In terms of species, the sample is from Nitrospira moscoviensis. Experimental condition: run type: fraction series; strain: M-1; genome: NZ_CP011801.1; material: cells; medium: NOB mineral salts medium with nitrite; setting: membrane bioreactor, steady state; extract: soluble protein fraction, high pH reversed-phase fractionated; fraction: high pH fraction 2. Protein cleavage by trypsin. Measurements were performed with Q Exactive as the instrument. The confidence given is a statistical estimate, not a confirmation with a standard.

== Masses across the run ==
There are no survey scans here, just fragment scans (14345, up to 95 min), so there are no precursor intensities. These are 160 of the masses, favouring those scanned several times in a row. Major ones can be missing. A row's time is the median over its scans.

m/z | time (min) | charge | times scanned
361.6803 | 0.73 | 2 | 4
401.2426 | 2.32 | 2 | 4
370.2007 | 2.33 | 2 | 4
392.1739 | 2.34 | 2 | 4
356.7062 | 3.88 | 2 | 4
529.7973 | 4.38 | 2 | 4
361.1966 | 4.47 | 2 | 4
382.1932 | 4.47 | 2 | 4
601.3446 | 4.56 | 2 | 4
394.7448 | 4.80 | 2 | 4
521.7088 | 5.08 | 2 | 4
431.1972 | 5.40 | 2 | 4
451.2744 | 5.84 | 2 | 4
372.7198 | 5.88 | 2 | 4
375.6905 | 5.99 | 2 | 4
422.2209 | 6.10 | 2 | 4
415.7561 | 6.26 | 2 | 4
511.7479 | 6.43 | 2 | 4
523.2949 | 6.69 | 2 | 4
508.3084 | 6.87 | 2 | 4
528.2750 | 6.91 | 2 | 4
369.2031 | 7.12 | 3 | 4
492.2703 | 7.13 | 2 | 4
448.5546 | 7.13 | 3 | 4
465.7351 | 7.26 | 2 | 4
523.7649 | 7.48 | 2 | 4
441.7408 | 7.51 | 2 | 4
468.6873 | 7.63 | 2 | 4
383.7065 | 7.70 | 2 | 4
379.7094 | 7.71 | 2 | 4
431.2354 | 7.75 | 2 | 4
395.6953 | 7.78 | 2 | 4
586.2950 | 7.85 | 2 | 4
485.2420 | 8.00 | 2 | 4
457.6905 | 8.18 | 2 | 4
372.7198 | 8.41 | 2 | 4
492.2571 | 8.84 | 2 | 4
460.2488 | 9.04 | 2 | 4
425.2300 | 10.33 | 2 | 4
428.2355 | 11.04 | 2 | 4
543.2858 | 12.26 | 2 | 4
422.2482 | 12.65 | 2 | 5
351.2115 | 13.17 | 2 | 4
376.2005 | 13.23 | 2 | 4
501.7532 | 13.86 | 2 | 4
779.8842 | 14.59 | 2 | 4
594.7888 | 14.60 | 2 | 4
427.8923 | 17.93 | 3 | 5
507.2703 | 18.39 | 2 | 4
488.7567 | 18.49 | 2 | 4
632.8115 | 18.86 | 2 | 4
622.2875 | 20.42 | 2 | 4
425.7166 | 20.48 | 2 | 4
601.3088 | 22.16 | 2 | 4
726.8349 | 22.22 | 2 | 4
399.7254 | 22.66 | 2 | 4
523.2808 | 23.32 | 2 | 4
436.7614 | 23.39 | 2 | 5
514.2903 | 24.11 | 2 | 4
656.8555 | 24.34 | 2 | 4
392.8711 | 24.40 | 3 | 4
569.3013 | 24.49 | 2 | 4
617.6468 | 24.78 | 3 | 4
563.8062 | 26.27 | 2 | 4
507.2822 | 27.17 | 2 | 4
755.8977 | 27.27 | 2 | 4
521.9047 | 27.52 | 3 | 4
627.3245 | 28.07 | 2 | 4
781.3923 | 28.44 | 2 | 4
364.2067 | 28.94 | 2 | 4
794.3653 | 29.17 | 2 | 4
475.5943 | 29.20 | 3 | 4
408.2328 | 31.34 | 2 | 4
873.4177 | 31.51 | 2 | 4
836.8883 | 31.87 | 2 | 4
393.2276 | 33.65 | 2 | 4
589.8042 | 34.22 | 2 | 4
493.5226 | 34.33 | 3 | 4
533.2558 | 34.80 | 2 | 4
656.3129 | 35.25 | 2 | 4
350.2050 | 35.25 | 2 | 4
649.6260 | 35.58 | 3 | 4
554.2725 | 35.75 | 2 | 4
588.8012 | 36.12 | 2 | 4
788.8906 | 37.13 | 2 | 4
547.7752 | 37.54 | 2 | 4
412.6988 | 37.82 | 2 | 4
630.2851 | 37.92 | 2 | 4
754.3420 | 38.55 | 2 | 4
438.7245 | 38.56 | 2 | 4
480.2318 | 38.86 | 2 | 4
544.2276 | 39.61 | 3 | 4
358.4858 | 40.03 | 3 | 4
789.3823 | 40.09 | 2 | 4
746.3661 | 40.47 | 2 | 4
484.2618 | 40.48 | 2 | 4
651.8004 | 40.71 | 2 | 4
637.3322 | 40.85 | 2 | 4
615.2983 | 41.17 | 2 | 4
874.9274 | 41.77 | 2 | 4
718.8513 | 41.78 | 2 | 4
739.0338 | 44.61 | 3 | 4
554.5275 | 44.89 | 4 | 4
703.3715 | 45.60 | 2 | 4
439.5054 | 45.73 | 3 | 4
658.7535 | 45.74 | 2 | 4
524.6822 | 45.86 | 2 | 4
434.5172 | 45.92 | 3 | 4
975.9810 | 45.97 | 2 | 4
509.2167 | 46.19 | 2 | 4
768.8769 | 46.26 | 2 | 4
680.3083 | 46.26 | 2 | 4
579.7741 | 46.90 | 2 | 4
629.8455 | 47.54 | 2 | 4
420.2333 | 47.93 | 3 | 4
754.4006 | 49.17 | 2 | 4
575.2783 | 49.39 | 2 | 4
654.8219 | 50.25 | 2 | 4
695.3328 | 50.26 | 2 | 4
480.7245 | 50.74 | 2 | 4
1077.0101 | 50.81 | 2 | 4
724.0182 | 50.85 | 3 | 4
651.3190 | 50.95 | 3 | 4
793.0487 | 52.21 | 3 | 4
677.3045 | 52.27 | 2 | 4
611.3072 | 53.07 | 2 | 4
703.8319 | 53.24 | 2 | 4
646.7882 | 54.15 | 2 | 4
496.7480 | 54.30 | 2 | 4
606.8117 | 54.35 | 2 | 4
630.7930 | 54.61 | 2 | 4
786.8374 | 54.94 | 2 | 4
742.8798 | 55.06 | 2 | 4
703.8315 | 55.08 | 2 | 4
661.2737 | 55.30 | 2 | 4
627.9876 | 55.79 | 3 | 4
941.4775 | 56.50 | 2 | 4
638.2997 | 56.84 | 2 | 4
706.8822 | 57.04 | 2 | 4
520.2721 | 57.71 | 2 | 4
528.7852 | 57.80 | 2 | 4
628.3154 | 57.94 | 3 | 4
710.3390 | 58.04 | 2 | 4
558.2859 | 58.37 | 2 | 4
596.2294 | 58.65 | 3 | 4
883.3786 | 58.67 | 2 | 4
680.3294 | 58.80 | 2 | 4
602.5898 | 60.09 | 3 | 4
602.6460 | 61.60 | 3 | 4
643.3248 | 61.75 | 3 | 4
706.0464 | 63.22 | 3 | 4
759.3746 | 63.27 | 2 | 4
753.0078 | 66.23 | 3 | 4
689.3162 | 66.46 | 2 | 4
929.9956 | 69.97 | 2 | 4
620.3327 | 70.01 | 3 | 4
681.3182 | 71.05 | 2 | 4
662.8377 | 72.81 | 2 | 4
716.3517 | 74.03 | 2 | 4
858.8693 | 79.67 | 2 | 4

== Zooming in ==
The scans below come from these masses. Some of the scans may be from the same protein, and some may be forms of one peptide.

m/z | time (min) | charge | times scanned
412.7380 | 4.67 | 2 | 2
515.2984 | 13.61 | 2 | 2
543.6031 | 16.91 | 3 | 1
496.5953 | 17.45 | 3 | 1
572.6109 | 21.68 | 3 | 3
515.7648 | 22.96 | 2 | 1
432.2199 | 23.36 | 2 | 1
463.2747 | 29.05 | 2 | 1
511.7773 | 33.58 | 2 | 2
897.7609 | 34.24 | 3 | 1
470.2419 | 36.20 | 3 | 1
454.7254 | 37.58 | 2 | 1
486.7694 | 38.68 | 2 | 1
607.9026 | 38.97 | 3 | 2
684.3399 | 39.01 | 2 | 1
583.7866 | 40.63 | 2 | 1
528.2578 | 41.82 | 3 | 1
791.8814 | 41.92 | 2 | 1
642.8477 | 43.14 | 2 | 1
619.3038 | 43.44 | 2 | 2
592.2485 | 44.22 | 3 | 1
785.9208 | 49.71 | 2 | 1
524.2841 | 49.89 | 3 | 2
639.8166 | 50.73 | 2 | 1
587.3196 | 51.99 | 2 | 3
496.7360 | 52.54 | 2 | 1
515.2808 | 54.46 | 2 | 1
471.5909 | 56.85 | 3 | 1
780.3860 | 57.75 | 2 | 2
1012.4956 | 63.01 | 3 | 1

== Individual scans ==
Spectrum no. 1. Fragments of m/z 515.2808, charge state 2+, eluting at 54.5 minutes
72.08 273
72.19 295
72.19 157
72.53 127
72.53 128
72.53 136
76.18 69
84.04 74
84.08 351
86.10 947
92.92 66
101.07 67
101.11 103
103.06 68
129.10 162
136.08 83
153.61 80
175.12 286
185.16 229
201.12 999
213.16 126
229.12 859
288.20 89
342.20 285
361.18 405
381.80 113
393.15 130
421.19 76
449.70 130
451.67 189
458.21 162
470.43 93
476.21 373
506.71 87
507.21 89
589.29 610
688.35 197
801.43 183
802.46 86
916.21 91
Fragment ions:
175.12 y1 +R
361.18 y3 +GE
476.21 y4 +N(+0.98)
589.29 y5 +I
688.35 y6 +V
801.43 y7 +L
229.12 b2 +DL
342.20 b3 +L
201.12 a2
185.16 internal-LV-CO
213.16 internal-LV
72.08 immonium V
84.04 immonium E-H2O
86.10 immonium L/I
Candidate sequences:
1. DLLVIN(+0.98)GER (prob. 99%)
Source protein: VCBS repeat-containing protein (NITMOv2_0365, A0A0K2G745)

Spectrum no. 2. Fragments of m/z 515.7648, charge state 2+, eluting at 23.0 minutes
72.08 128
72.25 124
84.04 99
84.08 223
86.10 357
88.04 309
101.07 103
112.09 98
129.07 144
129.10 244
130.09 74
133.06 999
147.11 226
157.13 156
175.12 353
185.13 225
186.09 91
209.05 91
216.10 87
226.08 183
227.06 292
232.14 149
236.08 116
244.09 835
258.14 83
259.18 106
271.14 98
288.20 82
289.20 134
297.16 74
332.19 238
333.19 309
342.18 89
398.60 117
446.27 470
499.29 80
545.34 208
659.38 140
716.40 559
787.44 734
Fragment ions:
175.12 y1 +R
232.14 y2 +G
333.19 y3 +T
446.27 y4 +I
545.34 y5 +V
659.38 y6 +N
716.40 y7 +G
787.44 y8 +A
244.09 b2 +DQ
226.08 b2-H2O
227.06 b2-NH3
88.04 a1
216.10 a2
129.07 internal-AG
271.14 internal-GNV
342.18 internal-AGNV
72.08 immonium V
84.04 immonium Q-NH3
86.10 immonium L/I
101.07 immonium Q
112.09 immonium R-NH3
Candidate sequences:
1. DQAGNVITGR (prob. 99%)
Source protein: mannose-1-phosphate guanylyltransferase (cpsB, A0A0K2GG84)

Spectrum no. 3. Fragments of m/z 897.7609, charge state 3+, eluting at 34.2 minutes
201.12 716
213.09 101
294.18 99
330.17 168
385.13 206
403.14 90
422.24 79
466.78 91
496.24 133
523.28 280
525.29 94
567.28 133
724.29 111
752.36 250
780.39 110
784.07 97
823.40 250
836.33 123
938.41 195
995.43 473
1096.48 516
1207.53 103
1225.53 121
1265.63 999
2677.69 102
Fragment ions: none
Candidate sequences: unknown

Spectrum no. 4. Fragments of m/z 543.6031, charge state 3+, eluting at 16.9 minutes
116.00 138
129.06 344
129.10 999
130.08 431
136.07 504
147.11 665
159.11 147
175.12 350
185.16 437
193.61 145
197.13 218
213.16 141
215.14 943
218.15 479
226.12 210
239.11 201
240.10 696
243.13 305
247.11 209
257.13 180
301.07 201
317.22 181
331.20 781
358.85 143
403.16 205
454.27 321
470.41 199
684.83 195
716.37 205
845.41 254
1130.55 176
Fragment ions:
147.11 y1 +K
218.15 y2 +A
317.22 y3 +V
159.11 y3++
454.27 y4 +H
1130.55 y9
243.13 b2 +LE
129.10 y1-H2O
130.08 y1-NH3
684.83 y11-H2O++
215.14 a2
257.13 internal-QQ
136.07 immonium Y
Candidate sequences:
1. LEQQYEQQQHVAK (prob. 99%)
Source protein: Putative Transposon Tn7 transposition protein TnsB (NITMOv2_0119, A0A0K2GJK8)

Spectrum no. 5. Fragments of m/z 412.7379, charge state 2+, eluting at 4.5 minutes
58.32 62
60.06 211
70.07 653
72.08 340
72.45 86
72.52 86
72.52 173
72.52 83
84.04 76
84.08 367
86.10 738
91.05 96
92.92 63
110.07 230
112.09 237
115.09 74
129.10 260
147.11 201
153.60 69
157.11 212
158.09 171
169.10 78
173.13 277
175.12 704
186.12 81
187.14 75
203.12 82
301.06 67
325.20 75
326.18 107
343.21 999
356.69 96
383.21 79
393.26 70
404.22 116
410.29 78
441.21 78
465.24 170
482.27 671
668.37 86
Fragment ions:
175.12 y1 +R
343.21 y3 +PA
668.37 y6 +PLD
482.27 b4
157.11 y1-H2O
158.09 y1-NH3
325.20 y3-H2O
441.21 y4-NH3
326.18 y6-NH3++
465.24 b4-NH3
404.22 p-NH3++
169.10 internal-PA
70.07 immonium P
86.10 immonium L/I
112.09 immonium R-NH3
Candidate sequences:
1. RPLDPAR (prob. 80%)
2. another sequence or form (prob. 20%)
Source protein: ABC-type transport system periplasmic binding protein (NITMOv2_1427, A0A0K2GAE3), if the peptide is right

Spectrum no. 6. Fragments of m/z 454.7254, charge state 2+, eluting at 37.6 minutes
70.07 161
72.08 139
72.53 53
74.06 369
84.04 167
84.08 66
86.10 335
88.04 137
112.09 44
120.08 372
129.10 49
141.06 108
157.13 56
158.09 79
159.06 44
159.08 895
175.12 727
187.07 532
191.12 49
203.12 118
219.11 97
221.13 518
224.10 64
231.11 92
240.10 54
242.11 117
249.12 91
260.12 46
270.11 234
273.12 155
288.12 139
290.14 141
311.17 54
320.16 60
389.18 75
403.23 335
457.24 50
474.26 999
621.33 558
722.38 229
Fragment ions:
175.12 y1 +R
290.14 y2 +D
403.23 y3 +I
474.26 y4 +A
621.33 y5 +F
311.17 y5++
722.38 y6 +T
187.07 b2 +DA
288.12 b3 +T
158.09 y1-NH3
273.12 y2-NH3
457.24 y4-NH3
270.11 b3-H2O
88.04 a1
159.08 a2
260.12 a3
191.12 internal-FA-CO
219.11 internal-FA
221.13 internal-TF-CO
231.11 internal-TF-H2O
249.12 internal-TF
320.16 internal-ATF
74.06 immonium T
86.10 immonium L/I
112.09 immonium R-NH3
120.08 immonium F
Candidate sequences:
1. DATFAIDR (prob. 99%)
Source protein: FlgO domain-containing protein (NITMOv2_1088, A0A0K2G9I6)

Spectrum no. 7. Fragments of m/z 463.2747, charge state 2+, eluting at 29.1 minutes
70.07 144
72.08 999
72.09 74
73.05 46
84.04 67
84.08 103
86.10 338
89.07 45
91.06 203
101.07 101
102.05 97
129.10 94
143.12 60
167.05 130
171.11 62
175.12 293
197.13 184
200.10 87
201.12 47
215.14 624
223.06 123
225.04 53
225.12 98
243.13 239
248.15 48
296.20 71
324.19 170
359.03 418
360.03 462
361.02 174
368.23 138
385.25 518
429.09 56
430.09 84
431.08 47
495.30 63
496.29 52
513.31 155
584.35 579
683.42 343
Fragment ions:
175.12 y1 +R
385.25 y3 +PI
513.31 y4 +Q
584.35 y5 +A
683.42 y6 +V
243.13 b2 +EL
368.23 y3-NH3
495.30 y4-H2O
496.29 y4-NH3
225.12 b2-H2O
324.19 b3-H2O
102.05 a1
215.14 a2
143.12 internal-VA-CO
171.11 internal-VA
200.10 internal-AQ
70.07 immonium P
72.08 immonium V
84.04 immonium E-H2O
86.10 immonium L/I
101.07 immonium Q
Candidate sequences:
1. ELVAQPIR (prob. 99%)
Source protein: Polyribonucleotide nucleotidyltransferase (pnp, A0A0K2GJQ2)

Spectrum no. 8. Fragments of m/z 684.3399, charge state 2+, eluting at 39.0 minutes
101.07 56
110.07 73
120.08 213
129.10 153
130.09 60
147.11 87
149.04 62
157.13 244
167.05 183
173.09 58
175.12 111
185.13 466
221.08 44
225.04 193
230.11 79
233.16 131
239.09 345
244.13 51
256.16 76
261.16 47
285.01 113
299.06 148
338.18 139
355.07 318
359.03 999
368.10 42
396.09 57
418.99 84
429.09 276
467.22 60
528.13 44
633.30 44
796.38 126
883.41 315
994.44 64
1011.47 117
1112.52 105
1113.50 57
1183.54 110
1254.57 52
Fragment ions:
175.12 y1 +R
338.18 y2 +Y
467.22 y3 +E
796.38 y6 +LSE
883.41 y7 +S
1011.47 y8 +Q
1112.52 y9 +T
1183.54 y10 +A
185.13 b2 +IA
256.16 b3 +A
994.44 y8-NH3
157.13 a2
244.13 internal-AAT
101.07 immonium Q
Candidate sequences:
1. IAATQSLSEEYR (prob. 99%)
Source protein: ANTAR domain-containing protein (NITMOv2_1249, A0A0K2GAP7)

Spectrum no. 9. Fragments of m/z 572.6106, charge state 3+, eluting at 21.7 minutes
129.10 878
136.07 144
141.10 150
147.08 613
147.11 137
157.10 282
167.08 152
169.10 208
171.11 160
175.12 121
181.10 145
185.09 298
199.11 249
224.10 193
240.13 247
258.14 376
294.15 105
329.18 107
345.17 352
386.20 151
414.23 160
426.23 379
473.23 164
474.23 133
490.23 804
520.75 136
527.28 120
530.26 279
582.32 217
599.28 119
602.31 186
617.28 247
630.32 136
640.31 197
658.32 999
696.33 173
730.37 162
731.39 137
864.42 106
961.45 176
Fragment ions:
147.08 y2 +AG
345.17 y4 +PT
602.31 y6 +KE
730.37 y8 +GA
961.45 y11 +SGS
258.14 b2 +KE
490.23 b4 +TM
294.15 b5++ +P
658.32 b6 +A
520.75 y12-H2O++
240.13 b2-H2O
640.31 b6-H2O
630.32 a6
141.10 internal-PA-CO
157.10 internal-PS-CO
167.08 internal-PS-H2O
169.10 internal-PA
171.11 internal-PT-CO
181.10 internal-PT-H2O
185.09 internal-PS
199.11 internal-PT
329.18 internal-AKE
386.20 internal-GAKE
426.23 internal-AKEP
Candidate sequences:
1. KETMPAPSGSGAKEPTAG (prob. 99%)
Source protein: Polyribonucleotide nucleotidyltransferase (pnp, A0A0K2GJQ2)

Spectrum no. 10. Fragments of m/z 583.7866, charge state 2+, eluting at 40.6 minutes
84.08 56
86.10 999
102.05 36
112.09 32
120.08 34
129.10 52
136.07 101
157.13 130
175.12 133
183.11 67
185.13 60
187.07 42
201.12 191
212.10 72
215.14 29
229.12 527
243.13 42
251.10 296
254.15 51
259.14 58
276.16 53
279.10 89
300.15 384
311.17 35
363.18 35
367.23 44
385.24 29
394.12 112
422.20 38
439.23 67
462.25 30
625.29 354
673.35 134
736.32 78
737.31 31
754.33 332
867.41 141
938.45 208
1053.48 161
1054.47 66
Fragment ions:
175.12 y1 +R
276.16 y2 +T
439.23 y3 +Y
625.29 y5 +GE
754.33 y6 +E
867.41 y7 +L
938.45 y8 +A
1053.48 y9 +D
229.12 b2 +ID
300.15 b3 +A
259.14 y2-NH3
422.20 y3-NH3
736.32 y6-H2O
201.12 a2
157.13 internal-AL-CO
185.13 internal-AL
187.07 internal-DA
215.14 internal-LE-CO
243.13 internal-LE
86.10 immonium L/I
102.05 immonium E
112.09 immonium R-NH3
136.07 immonium Y
Candidate sequences:
1. IDALEGEYTR (prob. 99%)
Source protein: Polyribonucleotide nucleotidyltransferase (pnp, A0A0K2GJQ2)

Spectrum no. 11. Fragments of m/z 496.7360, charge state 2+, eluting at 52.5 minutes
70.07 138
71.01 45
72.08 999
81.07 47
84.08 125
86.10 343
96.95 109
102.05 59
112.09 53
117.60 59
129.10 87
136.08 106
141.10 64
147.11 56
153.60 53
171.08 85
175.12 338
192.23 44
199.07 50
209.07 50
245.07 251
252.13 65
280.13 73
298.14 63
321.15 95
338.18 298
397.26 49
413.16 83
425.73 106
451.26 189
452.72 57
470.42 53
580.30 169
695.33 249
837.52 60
Fragment ions:
175.12 y1 +R
338.18 y2 +Y
451.26 y3 +I
580.30 y4 +E
695.33 y5 +D
199.07 b2 +(-17.03)-QS
298.14 b3 +V
413.16 b4 +D
321.15 y2-NH3
280.13 b3-H2O
171.08 a2
245.07 internal-DE
72.08 immonium V
86.10 immonium L/I
102.05 immonium E
112.09 immonium R-NH3
136.08 immonium Y
Candidate sequences:
1. (-17.03)-QSVDEIYR (prob. 99%)
Source protein: mannose-1-phosphate guanylyltransferase (cpsB, A0A0K2GG84)

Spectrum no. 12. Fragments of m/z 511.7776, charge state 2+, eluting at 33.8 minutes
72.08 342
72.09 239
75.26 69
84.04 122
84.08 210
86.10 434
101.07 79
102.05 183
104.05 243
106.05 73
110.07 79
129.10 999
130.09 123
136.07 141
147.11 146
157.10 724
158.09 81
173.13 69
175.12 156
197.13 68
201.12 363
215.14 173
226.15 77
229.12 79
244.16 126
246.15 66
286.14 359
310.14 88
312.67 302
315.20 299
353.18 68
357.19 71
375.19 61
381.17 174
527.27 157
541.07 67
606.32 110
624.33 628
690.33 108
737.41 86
Fragment ions:
147.11 y1 +K
244.16 y2 +P
315.20 y3 +A
527.27 y5 +PD
624.33 y6 +P
312.67 y6++
737.41 y7 +L
157.10 b2 +GV
286.14 b3 +E
130.09 y1-NH3
226.15 y2-H2O
606.32 y6-H2O
690.33 b7-H2O
129.10 a2
201.12 internal-VE-CO
229.12 internal-VE
381.17 internal-PPDA
72.08 immonium V
84.04 immonium E-H2O
84.08 immonium K-NH3
86.10 immonium L/I
102.05 immonium E
Candidate sequences:
1. GVELPPDAPK (prob. 99%)
Source protein: TonB protein (NITMOv2_3698, A0A0K2GGK2)

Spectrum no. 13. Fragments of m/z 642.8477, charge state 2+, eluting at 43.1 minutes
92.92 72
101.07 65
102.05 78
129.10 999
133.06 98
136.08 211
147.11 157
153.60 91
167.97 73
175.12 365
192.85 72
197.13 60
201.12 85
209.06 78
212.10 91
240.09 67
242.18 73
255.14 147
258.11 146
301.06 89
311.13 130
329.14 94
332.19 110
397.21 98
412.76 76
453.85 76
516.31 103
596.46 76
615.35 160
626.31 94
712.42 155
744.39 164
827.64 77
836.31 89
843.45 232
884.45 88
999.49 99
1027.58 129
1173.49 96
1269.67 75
Fragment ions:
175.12 y1 +R
615.35 y6
744.39 y7 +E
843.45 y8 +V
1027.58 y10 +AI
258.11 b2 +QE
329.14 b3 +A
240.09 b2-H2O
311.13 b3-H2O
101.07 a1
102.05 immonium E
Candidate sequences:
1. QEAIVEAAVQAR (prob. 99%)
Source protein: Putative Transposon Tn7 transposition protein TnsB (NITMOv2_0119, A0A0K2GJK8)

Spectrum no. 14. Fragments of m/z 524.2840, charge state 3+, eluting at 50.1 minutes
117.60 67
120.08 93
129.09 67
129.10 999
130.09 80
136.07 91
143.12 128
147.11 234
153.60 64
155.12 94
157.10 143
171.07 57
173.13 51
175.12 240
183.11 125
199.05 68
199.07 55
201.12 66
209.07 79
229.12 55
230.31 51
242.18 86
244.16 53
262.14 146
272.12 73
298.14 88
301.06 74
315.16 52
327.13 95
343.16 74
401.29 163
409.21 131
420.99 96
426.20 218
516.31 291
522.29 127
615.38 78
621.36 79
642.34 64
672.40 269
Fragment ions:
175.12 y1 +R
401.29 y3 +IL
516.31 y4 +D
615.38 y5 +V
672.40 y6 +G
157.10 b2 +GV
642.34 b6
129.10 a2
242.18 a3
201.12 internal-DI-CO
229.12 internal-DI
272.12 internal-GVD
Candidate sequences:
1. GVLKEDQEGVDILR (prob. 99%)
Source protein: Uncharacterized protein (NITMOv2_3627, A0A0K2GGQ6)

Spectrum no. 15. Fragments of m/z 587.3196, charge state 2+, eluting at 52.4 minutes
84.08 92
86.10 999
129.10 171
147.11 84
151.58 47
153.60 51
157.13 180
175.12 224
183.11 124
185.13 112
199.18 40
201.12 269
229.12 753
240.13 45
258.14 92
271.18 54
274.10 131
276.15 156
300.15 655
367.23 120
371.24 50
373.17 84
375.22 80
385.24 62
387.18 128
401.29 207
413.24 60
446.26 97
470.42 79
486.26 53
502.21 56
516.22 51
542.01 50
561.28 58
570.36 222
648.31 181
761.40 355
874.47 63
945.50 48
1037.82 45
Fragment ions:
147.11 y1 +K
276.15 y2 +E
375.22 y3 +V
446.26 y4 +A
561.28 y5 +D
648.31 y6 +S
761.40 y7 +L
874.47 y8 +I
229.12 b2 +LD
300.15 b3 +A
413.24 b4 +I
129.10 y1-H2O
258.14 y2-H2O
201.12 a2
385.24 a4
157.13 internal-AI-CO
185.13 internal-AI
274.10 internal-SDA
373.17 internal-SDAV
387.18 internal-LSDA
84.08 immonium K-NH3
86.10 immonium L/I
Candidate sequences:
1. LDAILSDAVEK (prob. 99%)
Source protein: Polyribonucleotide nucleotidyltransferase (pnp, A0A0K2GJQ2)

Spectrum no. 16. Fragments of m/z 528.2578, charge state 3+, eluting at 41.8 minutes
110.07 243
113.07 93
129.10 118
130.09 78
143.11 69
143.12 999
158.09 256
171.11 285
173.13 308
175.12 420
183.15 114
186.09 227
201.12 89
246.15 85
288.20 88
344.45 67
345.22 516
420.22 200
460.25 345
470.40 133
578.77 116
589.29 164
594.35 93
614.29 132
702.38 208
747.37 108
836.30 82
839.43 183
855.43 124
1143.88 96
Fragment ions:
175.12 y1 +R
288.20 y2 +L
345.22 y3 +G
460.25 y4 +N(+0.98)
589.29 y5 +E
702.38 y6 +I
839.43 y7 +H
420.22 y7++
578.77 y10++ +GME
614.29 y11++ +A
171.11 b2 +AV
158.09 y1-NH3
747.37 y14-H2O++
143.12 a2
186.09 internal-NA
110.07 immonium H
Candidate sequences:
1. AVNAAGMEHIEN(+0.98)GLR (prob. 99%)
Source protein: Histidinol-phosphate aminotransferase (hisC, A0A0K2G736)

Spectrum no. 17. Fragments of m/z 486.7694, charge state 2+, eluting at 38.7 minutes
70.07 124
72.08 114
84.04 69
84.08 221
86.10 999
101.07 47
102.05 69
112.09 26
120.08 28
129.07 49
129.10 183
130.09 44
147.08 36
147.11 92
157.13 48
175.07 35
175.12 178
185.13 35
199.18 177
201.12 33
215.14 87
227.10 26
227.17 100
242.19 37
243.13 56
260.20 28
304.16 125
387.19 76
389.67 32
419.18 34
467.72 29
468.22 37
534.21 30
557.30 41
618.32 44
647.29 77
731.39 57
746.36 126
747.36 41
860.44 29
Fragment ions:
175.12 y1 +R
304.16 y2 +E
419.18 y3 +D
534.21 y4 +D
647.29 y5 +I
746.36 y6 +V
227.17 b2 +IL
199.18 a2
72.08 immonium V
84.04 immonium E-H2O
86.10 immonium L/I
102.05 immonium E
112.09 immonium R-NH3
Candidate sequences:
1. ILVIDDER (prob. 99%)
Source protein: Response regulator receiver domain (NITMOv2_3262, A0A0K2GGA3)

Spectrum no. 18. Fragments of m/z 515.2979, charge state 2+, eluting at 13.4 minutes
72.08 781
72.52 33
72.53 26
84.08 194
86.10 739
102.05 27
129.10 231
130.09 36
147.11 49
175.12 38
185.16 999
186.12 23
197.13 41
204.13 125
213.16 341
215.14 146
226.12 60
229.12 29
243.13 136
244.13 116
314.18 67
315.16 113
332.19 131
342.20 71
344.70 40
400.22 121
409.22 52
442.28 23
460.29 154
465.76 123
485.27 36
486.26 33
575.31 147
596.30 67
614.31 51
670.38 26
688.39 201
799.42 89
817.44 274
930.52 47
Fragment ions:
147.11 y1 +K
204.13 y2 +G
332.19 y3 +Q
460.29 y4 +K
575.31 y5 +D
688.39 y6 +I
344.70 y6++
817.44 y7 +E
409.22 y7++
930.52 y8 +L
465.76 y8++
213.16 b2 +VL
342.20 b3 +E
129.10 y1-H2O
130.09 y1-NH3
186.12 y2-H2O
314.18 y3-H2O
315.16 y3-NH3
442.28 y4-H2O
670.38 y6-H2O
799.42 y7-H2O
400.22 y7-H2O++
185.16 a2
215.14 internal-LE-CO
229.12 internal-ID
243.13 internal-LE
244.13 internal-DK
485.27 internal-IDKQ
486.26 internal-EIDK
72.08 immonium V
84.08 immonium K-NH3
86.10 immonium L/I
102.05 immonium E
Candidate sequences:
1. VLEIDKQGK (prob. 99%)
Source protein: Polyribonucleotide nucleotidyltransferase (pnp, A0A0K2GJQ2)

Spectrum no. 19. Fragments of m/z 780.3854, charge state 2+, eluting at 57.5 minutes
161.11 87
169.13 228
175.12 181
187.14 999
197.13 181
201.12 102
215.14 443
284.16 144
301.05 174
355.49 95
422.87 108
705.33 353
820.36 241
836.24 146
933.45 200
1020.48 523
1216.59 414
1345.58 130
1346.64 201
Fragment ions:
175.12 y1 +R
705.33 y6
820.36 y7 +D
933.45 y8 +I
1020.48 y9 +S
1216.59 y11 +PV
215.14 b2 +TI
197.13 b2-H2O
187.14 a2
201.12 internal-SI
284.16 internal-PVS
Candidate sequences:
1. TIEPVSIDNGVMER (prob. 99%)
Source protein: mannose-1-phosphate guanylyltransferase (cpsB, A0A0K2GG84)

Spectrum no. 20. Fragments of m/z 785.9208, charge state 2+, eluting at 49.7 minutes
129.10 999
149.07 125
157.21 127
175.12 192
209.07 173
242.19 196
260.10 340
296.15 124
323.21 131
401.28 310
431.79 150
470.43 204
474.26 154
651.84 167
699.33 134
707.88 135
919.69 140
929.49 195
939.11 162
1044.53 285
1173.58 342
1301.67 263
Fragment ions:
175.12 y1 +R
401.28 y3 +IL
929.49 y8
1044.53 y9 +D
1173.58 y10 +E
1301.67 y11 +K
707.88 y12++ +L
129.10 a2
242.19 a3
Candidate sequences:
1. GVLKEDQEGVDILR (prob. 99%)
Source protein: Uncharacterized protein (NITMOv2_3627, A0A0K2GGQ6)

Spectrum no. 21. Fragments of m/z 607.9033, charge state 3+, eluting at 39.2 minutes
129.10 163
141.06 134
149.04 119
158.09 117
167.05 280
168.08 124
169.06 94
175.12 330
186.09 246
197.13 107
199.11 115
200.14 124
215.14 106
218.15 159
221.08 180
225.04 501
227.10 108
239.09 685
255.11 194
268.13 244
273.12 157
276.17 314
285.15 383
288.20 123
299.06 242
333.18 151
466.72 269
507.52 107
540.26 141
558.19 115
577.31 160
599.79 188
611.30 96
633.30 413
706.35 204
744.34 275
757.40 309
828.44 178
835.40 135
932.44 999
Fragment ions: none
Candidate sequences: no peptide assigned

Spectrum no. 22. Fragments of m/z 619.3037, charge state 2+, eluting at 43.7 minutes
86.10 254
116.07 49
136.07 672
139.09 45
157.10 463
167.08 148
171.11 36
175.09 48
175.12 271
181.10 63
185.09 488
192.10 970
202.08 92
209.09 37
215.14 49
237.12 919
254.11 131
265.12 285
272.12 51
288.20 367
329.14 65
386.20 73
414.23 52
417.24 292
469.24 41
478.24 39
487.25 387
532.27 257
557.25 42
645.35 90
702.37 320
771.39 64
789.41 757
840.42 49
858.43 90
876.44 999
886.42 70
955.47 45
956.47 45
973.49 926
Fragment ions:
175.12 y1 +R
288.20 y2 +L
417.24 y3 +E
532.27 y4 +D
645.35 y5 +I
702.37 y6 +G
789.41 y7 +S
876.44 y8 +S
973.49 y9 +P
487.25 y9++
265.12 b2 +YT
771.39 y7-H2O
386.20 y7-H2O++
858.43 y8-H2O
956.47 y9-NH3
478.24 y9-H2O++
237.12 a2
157.10 internal-PS-CO
167.08 internal-PS-H2O
171.11 internal-GI
185.09 internal-PS
254.11 internal-PSS-H2O
272.12 internal-PSS
329.14 internal-PSSG
557.25 internal-PSSGID
86.10 immonium L/I
136.07 immonium Y
Candidate sequences:
1. YTPSSGIDELR (prob. 99%)
Source protein: Aminotransferase (aspC, A0A0K2GBZ8)

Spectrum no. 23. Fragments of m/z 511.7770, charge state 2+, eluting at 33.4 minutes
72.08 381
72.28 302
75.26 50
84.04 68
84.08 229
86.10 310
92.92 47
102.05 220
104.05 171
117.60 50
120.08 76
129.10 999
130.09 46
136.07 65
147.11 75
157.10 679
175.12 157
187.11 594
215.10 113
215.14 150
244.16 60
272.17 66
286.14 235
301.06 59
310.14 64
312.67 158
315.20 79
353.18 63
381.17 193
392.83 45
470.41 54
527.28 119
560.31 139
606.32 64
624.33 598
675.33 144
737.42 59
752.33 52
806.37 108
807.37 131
The same precursor as scan 12 and at about the same time. Shared peaks include that scan's b3, y1, y2, y3, y5, y6, y6++ and y7.
Fragment ions:
147.11 y1 +K
244.16 y2 +P
315.20 y3 +A
527.28 y5 +PD
624.33 y6 +P
312.67 y6++
737.42 y7 +L
157.10 b2 +GV
286.14 b3 +E
130.09 y1-NH3
606.32 y6-H2O
129.10 a2
310.14 internal-PPD
381.17 internal-PPDA
72.08 immonium V
84.04 immonium E-H2O
84.08 immonium K-NH3
86.10 immonium L/I
102.05 immonium E
Candidate sequences:
1. GVELPPDAPK (prob. 99%)
Source protein: TonB protein (NITMOv2_3698, A0A0K2GGK2)

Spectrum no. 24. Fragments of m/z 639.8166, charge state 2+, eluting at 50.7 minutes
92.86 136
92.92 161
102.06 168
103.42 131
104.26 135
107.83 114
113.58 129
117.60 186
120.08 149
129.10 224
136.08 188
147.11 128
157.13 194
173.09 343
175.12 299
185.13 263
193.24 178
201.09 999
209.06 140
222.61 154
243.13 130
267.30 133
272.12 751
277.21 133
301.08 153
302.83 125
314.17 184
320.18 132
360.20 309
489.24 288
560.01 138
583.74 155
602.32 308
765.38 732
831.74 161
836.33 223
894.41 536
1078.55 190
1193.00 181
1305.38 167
Fragment ions:
175.12 y1 +R
360.20 y3 +QG
489.24 y4 +E
602.32 y5 +I
765.38 y6 +Y
1078.55 y9 +ALE
201.09 b2 +AE
272.12 b3 +A
173.09 a2
157.13 internal-AL-CO
185.13 internal-AL
243.13 internal-LE
314.17 internal-EAL
102.06 immonium E
136.08 immonium Y
Candidate sequences:
1. AEALEYIEQGR (prob. 99%)
Source protein: histidine kinase (NITMOv2_3234, A0A0K2GFK1)

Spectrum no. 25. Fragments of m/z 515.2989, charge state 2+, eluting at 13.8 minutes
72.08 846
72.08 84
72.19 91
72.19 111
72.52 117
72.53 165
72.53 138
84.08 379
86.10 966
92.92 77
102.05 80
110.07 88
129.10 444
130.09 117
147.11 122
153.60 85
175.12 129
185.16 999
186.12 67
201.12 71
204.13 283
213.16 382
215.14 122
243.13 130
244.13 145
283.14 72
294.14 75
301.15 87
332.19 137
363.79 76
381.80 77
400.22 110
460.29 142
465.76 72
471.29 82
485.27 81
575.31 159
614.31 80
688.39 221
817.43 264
Same precursor as scan 18 and at about the same time. The peaks in common include that scan's y1, y2, y3, y4, y5, y6, y7 and y8++.
Fragment ions:
147.11 y1 +K
204.13 y2 +G
332.19 y3 +Q
460.29 y4 +K
575.31 y5 +D
688.39 y6 +I
817.43 y7 +E
465.76 y8++ +L
213.16 b2 +VL
129.10 y1-H2O
130.09 y1-NH3
186.12 y2-H2O
400.22 y7-H2O++
185.16 a2
215.14 internal-LE-CO
243.13 internal-LE
244.13 internal-DK
72.08 immonium V
84.08 immonium K-NH3
86.10 immonium L/I
102.05 immonium E
Candidate sequences:
1. VLEIDKQGK (prob. 99%)
Source protein: Polyribonucleotide nucleotidyltransferase (pnp, A0A0K2GJQ2)

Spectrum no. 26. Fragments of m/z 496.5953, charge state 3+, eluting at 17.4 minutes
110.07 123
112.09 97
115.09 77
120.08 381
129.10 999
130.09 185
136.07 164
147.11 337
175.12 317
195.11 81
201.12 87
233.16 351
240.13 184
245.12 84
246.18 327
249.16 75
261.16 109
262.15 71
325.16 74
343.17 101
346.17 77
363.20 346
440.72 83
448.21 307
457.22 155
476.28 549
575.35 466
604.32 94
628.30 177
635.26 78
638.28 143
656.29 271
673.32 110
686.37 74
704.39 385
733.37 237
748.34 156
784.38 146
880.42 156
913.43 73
Fragment ions:
175.12 y1 +R
262.15 y2 +S
363.20 y3 +T
476.28 y4 +L
575.35 y5 +V
704.39 y6 +E
343.17 b3 +EGR
656.29 b6 +PSE
784.38 b7 +K
913.43 b8 +E
457.22 b8++
245.12 y2-NH3
346.17 y3-NH3
686.37 y6-H2O
325.16 b3-H2O
638.28 b6-H2O
448.21 b8-H2O++
628.30 a6
112.09 immonium R-NH3
Candidate sequences:
1. EGRPSEKEVLTSR (prob. 99%)
Source protein: Polyribonucleotide nucleotidyltransferase (pnp, A0A0K2GJQ2)

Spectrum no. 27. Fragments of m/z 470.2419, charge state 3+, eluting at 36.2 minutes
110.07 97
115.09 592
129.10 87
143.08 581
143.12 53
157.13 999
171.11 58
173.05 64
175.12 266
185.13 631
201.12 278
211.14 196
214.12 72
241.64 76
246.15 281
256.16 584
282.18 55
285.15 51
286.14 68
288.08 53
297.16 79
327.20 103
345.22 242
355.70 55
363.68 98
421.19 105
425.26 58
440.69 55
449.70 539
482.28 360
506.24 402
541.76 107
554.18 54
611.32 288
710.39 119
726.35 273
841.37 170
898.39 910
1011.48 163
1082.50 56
Fragment ions:
175.12 y1 +R
246.15 y2 +A
345.22 y3 +V
482.28 y4 +H
241.64 y4++
611.32 y5 +E
726.35 y6 +D
363.68 y6++
841.37 y7 +D
421.19 y7++
898.39 y8 +G
449.70 y8++
1011.48 y9 +L
506.24 y9++
541.76 y10++ +A
143.08 b2 +AA
256.16 b3 +L
327.20 b4 +A
297.16 y5-H2O++
440.69 y8-H2O++
115.09 a2
143.12 internal-LG-CO
157.13 internal-AL-CO
171.11 internal-LG
173.05 internal-GD
185.13 internal-AL
286.14 internal-LGD
288.08 internal-GDD
110.07 immonium H
Candidate sequences:
1. AALAALGDDEHVAR (prob. 99%)
Source protein: Histidinol-phosphate aminotransferase (hisC, A0A0K2G736)

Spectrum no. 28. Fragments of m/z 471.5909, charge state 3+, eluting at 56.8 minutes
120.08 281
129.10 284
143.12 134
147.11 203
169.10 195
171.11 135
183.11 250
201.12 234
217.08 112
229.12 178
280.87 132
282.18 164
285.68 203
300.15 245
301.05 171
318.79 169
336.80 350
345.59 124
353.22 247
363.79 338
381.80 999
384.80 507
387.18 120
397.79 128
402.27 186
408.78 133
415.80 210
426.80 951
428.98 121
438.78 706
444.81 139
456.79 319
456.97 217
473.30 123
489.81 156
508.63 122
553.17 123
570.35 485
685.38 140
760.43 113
Fragment ions:
147.11 y1 +K
402.27 y4 +LAA
473.30 y5 +A
570.35 y6 +P
285.68 y6++
685.38 y7 +D
229.12 b2 +EV
300.15 b3 +A
129.10 y1-H2O
201.12 a2
Candidate sequences:
1. EVAVESIDPALAAK (prob. 99%)
Source protein: Polyribonucleotide nucleotidyltransferase (pnp, A0A0K2GJQ2)

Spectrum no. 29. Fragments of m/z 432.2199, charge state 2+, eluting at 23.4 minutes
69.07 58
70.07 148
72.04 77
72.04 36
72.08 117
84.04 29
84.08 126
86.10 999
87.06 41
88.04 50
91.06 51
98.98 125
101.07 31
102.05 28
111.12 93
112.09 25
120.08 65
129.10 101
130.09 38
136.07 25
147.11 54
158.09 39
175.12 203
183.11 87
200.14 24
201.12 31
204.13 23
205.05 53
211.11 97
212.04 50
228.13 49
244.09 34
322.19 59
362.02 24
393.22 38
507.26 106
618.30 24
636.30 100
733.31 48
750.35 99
Fragment ions:
175.12 y1 +R
322.19 y2 +F
393.22 y3 +A
507.26 y4 +N
636.30 y5 +E
750.35 y6 +N
228.13 b2 +LN
158.09 y1-NH3
618.30 y5-H2O
733.31 y6-NH3
211.11 b2-NH3
200.14 a2
244.09 internal-NE
84.04 immonium E-H2O
86.10 immonium L/I
87.06 immonium N
102.05 immonium E
112.09 immonium R-NH3
120.08 immonium F
Candidate sequences:
1. LNENAFR (prob. 99%)
Source protein: ABC-type transport system periplasmic binding protein (NITMOv2_1427, A0A0K2GAE3)

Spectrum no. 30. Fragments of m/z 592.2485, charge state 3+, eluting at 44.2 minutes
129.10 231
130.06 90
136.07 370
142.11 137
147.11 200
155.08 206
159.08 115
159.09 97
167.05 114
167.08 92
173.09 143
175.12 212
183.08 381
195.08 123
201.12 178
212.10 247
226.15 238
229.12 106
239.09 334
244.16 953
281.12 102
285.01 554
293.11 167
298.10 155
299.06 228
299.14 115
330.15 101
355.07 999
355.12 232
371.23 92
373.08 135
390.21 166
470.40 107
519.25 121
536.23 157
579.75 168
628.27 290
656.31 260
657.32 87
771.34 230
Fragment ions:
175.12 y1 +R
390.21 y3 +SQ
519.25 y4 +E
656.31 y5 +H
771.34 y6 +D
536.23 y8++ +NW
579.75 y9++ +S
628.27 y10++ +P
183.08 b2-H2O
298.10 b3-H2O
355.12 b4-H2O
173.09 a2
281.12 internal-PSN-H2O
299.14 internal-PSN
159.09 immonium W
Candidate sequences:
1. EADGFPSNWDHESQR (prob. 99%)
Source protein: DUF3047 domain-containing protein (NITMOv2_3649, A0A0K2GGH3)

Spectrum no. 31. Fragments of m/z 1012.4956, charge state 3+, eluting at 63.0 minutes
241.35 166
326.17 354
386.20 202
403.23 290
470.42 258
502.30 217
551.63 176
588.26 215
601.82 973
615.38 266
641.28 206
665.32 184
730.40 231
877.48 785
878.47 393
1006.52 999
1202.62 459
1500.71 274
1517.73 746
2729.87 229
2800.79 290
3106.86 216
Fragment ions:
403.23 y3 +LDR
502.30 y4 +V
386.20 y3-NH3
1006.52 p-H2O+++
Candidate sequences:
1. LSQVHGDFHPYN(+0.98)VLFRTGTEFSVLDR (prob. 30%)
2. LSQ(+0.98)VHGDFHPYNVLFRTGTEFSVLDR (prob. 10%)
3. LSQVHGDFHPYNVLFRTGTEFSVLDR with an M+1 precursor (prob. 5%)
4. another sequence or form (prob. 55%)
The 1 Da shift has two readings: isotope or deamidation.
Source protein: Aminoglycoside phosphotransferase domain-containing protein (NITMOv2_3843, A0A0K2GHY0), if the peptide is right

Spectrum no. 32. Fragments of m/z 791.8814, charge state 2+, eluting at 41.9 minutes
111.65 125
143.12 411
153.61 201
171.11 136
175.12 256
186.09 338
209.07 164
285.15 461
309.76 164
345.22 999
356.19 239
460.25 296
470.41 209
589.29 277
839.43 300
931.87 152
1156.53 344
Same neutral mass as scan 16, in a different charge state and at about the same time. Shared peaks include that scan's b2, y1, y3, y4, y5 and y7.
Fragment ions:
175.12 y1 +R
345.22 y3 +GL
460.25 y4 +N(+0.98)
589.29 y5 +E
839.43 y7 +HI
1156.53 y10 +GME
171.11 b2 +AV
285.15 b3 +N
356.19 b4 +A
143.12 a2
186.09 internal-NA
Candidate sequences:
1. AVNAAGMEHIEN(+0.98)GLR (prob. 99%)
Source protein: Histidinol-phosphate aminotransferase (hisC, A0A0K2G736)

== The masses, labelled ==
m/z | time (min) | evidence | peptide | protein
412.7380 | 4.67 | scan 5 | RPLDPAR (uncertain) | ABC-type transport system periplasmic binding protein (A0A0K2GAE3), if the peptide is right
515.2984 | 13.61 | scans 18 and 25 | VLEIDKQGK | pnp
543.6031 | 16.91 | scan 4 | LEQQYEQQQHVAK | Putative Transposon Tn7 transposition protein TnsB (A0A0K2GJK8)
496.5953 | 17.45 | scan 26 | EGRPSEKEVLTSR | pnp
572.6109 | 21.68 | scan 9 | KETMPAPSGSGAKEPTAG | pnp
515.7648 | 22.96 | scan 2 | DQAGNVITGR | cpsB
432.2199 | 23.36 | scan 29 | LNENAFR | ABC-type transport system periplasmic binding protein (A0A0K2GAE3)
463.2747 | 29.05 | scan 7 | ELVAQPIR | pnp
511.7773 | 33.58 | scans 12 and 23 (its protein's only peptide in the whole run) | GVELPPDAPK | TonB protein (A0A0K2GGK2) (rests on one peptide)
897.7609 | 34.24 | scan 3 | not assigned | -
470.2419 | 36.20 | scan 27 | AALAALGDDEHVAR | hisC
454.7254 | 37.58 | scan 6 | DATFAIDR | FlgO domain-containing protein (A0A0K2G9I6)
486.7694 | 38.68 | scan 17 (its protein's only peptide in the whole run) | ILVIDDER | Response regulator receiver domain (A0A0K2GGA3) (rests on one peptide)
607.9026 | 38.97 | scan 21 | not assigned | -
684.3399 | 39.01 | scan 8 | IAATQSLSEEYR | ANTAR domain-containing protein (A0A0K2GAP7)
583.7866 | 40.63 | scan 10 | IDALEGEYTR | pnp
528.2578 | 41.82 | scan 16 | AVNAAGMEHIEN(+0.98)GLR | hisC
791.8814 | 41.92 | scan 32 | AVNAAGMEHIEN(+0.98)GLR | hisC
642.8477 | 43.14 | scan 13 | QEAIVEAAVQAR | Putative Transposon Tn7 transposition protein TnsB (A0A0K2GJK8)
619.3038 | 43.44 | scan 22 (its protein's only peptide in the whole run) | YTPSSGIDELR | aspC (rests on one peptide)
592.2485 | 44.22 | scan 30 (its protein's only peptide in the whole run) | EADGFPSNWDHESQR | DUF3047 domain-containing protein (A0A0K2GGH3) (rests on one peptide)
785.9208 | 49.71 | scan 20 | GVLKEDQEGVDILR | Uncharacterized protein (A0A0K2GGQ6)
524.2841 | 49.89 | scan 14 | GVLKEDQEGVDILR | Uncharacterized protein (A0A0K2GGQ6)
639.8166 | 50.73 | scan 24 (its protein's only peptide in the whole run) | AEALEYIEQGR | histidine kinase (A0A0K2GFK1) (rests on one peptide)
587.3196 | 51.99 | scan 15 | LDAILSDAVEK | pnp
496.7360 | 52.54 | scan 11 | (-17.03)-QSVDEIYR | cpsB
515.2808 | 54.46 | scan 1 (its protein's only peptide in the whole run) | DLLVIN(+0.98)GER | VCBS repeat-containing protein (A0A0K2G745) (rests on one peptide)
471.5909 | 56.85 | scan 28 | EVAVESIDPALAAK | pnp
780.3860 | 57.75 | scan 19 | TIEPVSIDNGVMER | cpsB
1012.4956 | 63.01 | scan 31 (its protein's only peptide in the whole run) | LSQVHGDFHPYN(+0.98)VLFRTGTEFSVLDR (only a guess) | Aminoglycoside phosphotransferase domain-containing protein (A0A0K2GHY0), if the peptide is right (rests on one peptide)

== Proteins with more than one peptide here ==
- Scans 2, 11 and 19: 3 peptides of mannose-1-phosphate guanylyltransferase (cpsB, A0A0K2GG84). These scans cover residues 288-309 and 338-347 of its 525 residues.
- Scans 4 and 13: 2 peptides of Putative Transposon Tn7 transposition protein TnsB (NITMOv2_0119, A0A0K2GJK8). These scans cover residues 636-647 and 669-681 of its 729 residues.
- Scans 7, 9, 10, 15, 18, 25, 26 and 28: 7 peptides of Polyribonucleotide nucleotidyltransferase (pnp, A0A0K2GJQ2). These scans cover residues 79-91, 230-243, 246-253, 268-278, 363-372, 674-682 and 688-705 of its 705 residues.
- Scans 16, 27 and 32: 2 peptides of Histidinol-phosphate aminotransferase (hisC, A0A0K2G736). These scans cover residues 262-275 and 278-292 of its 358 residues.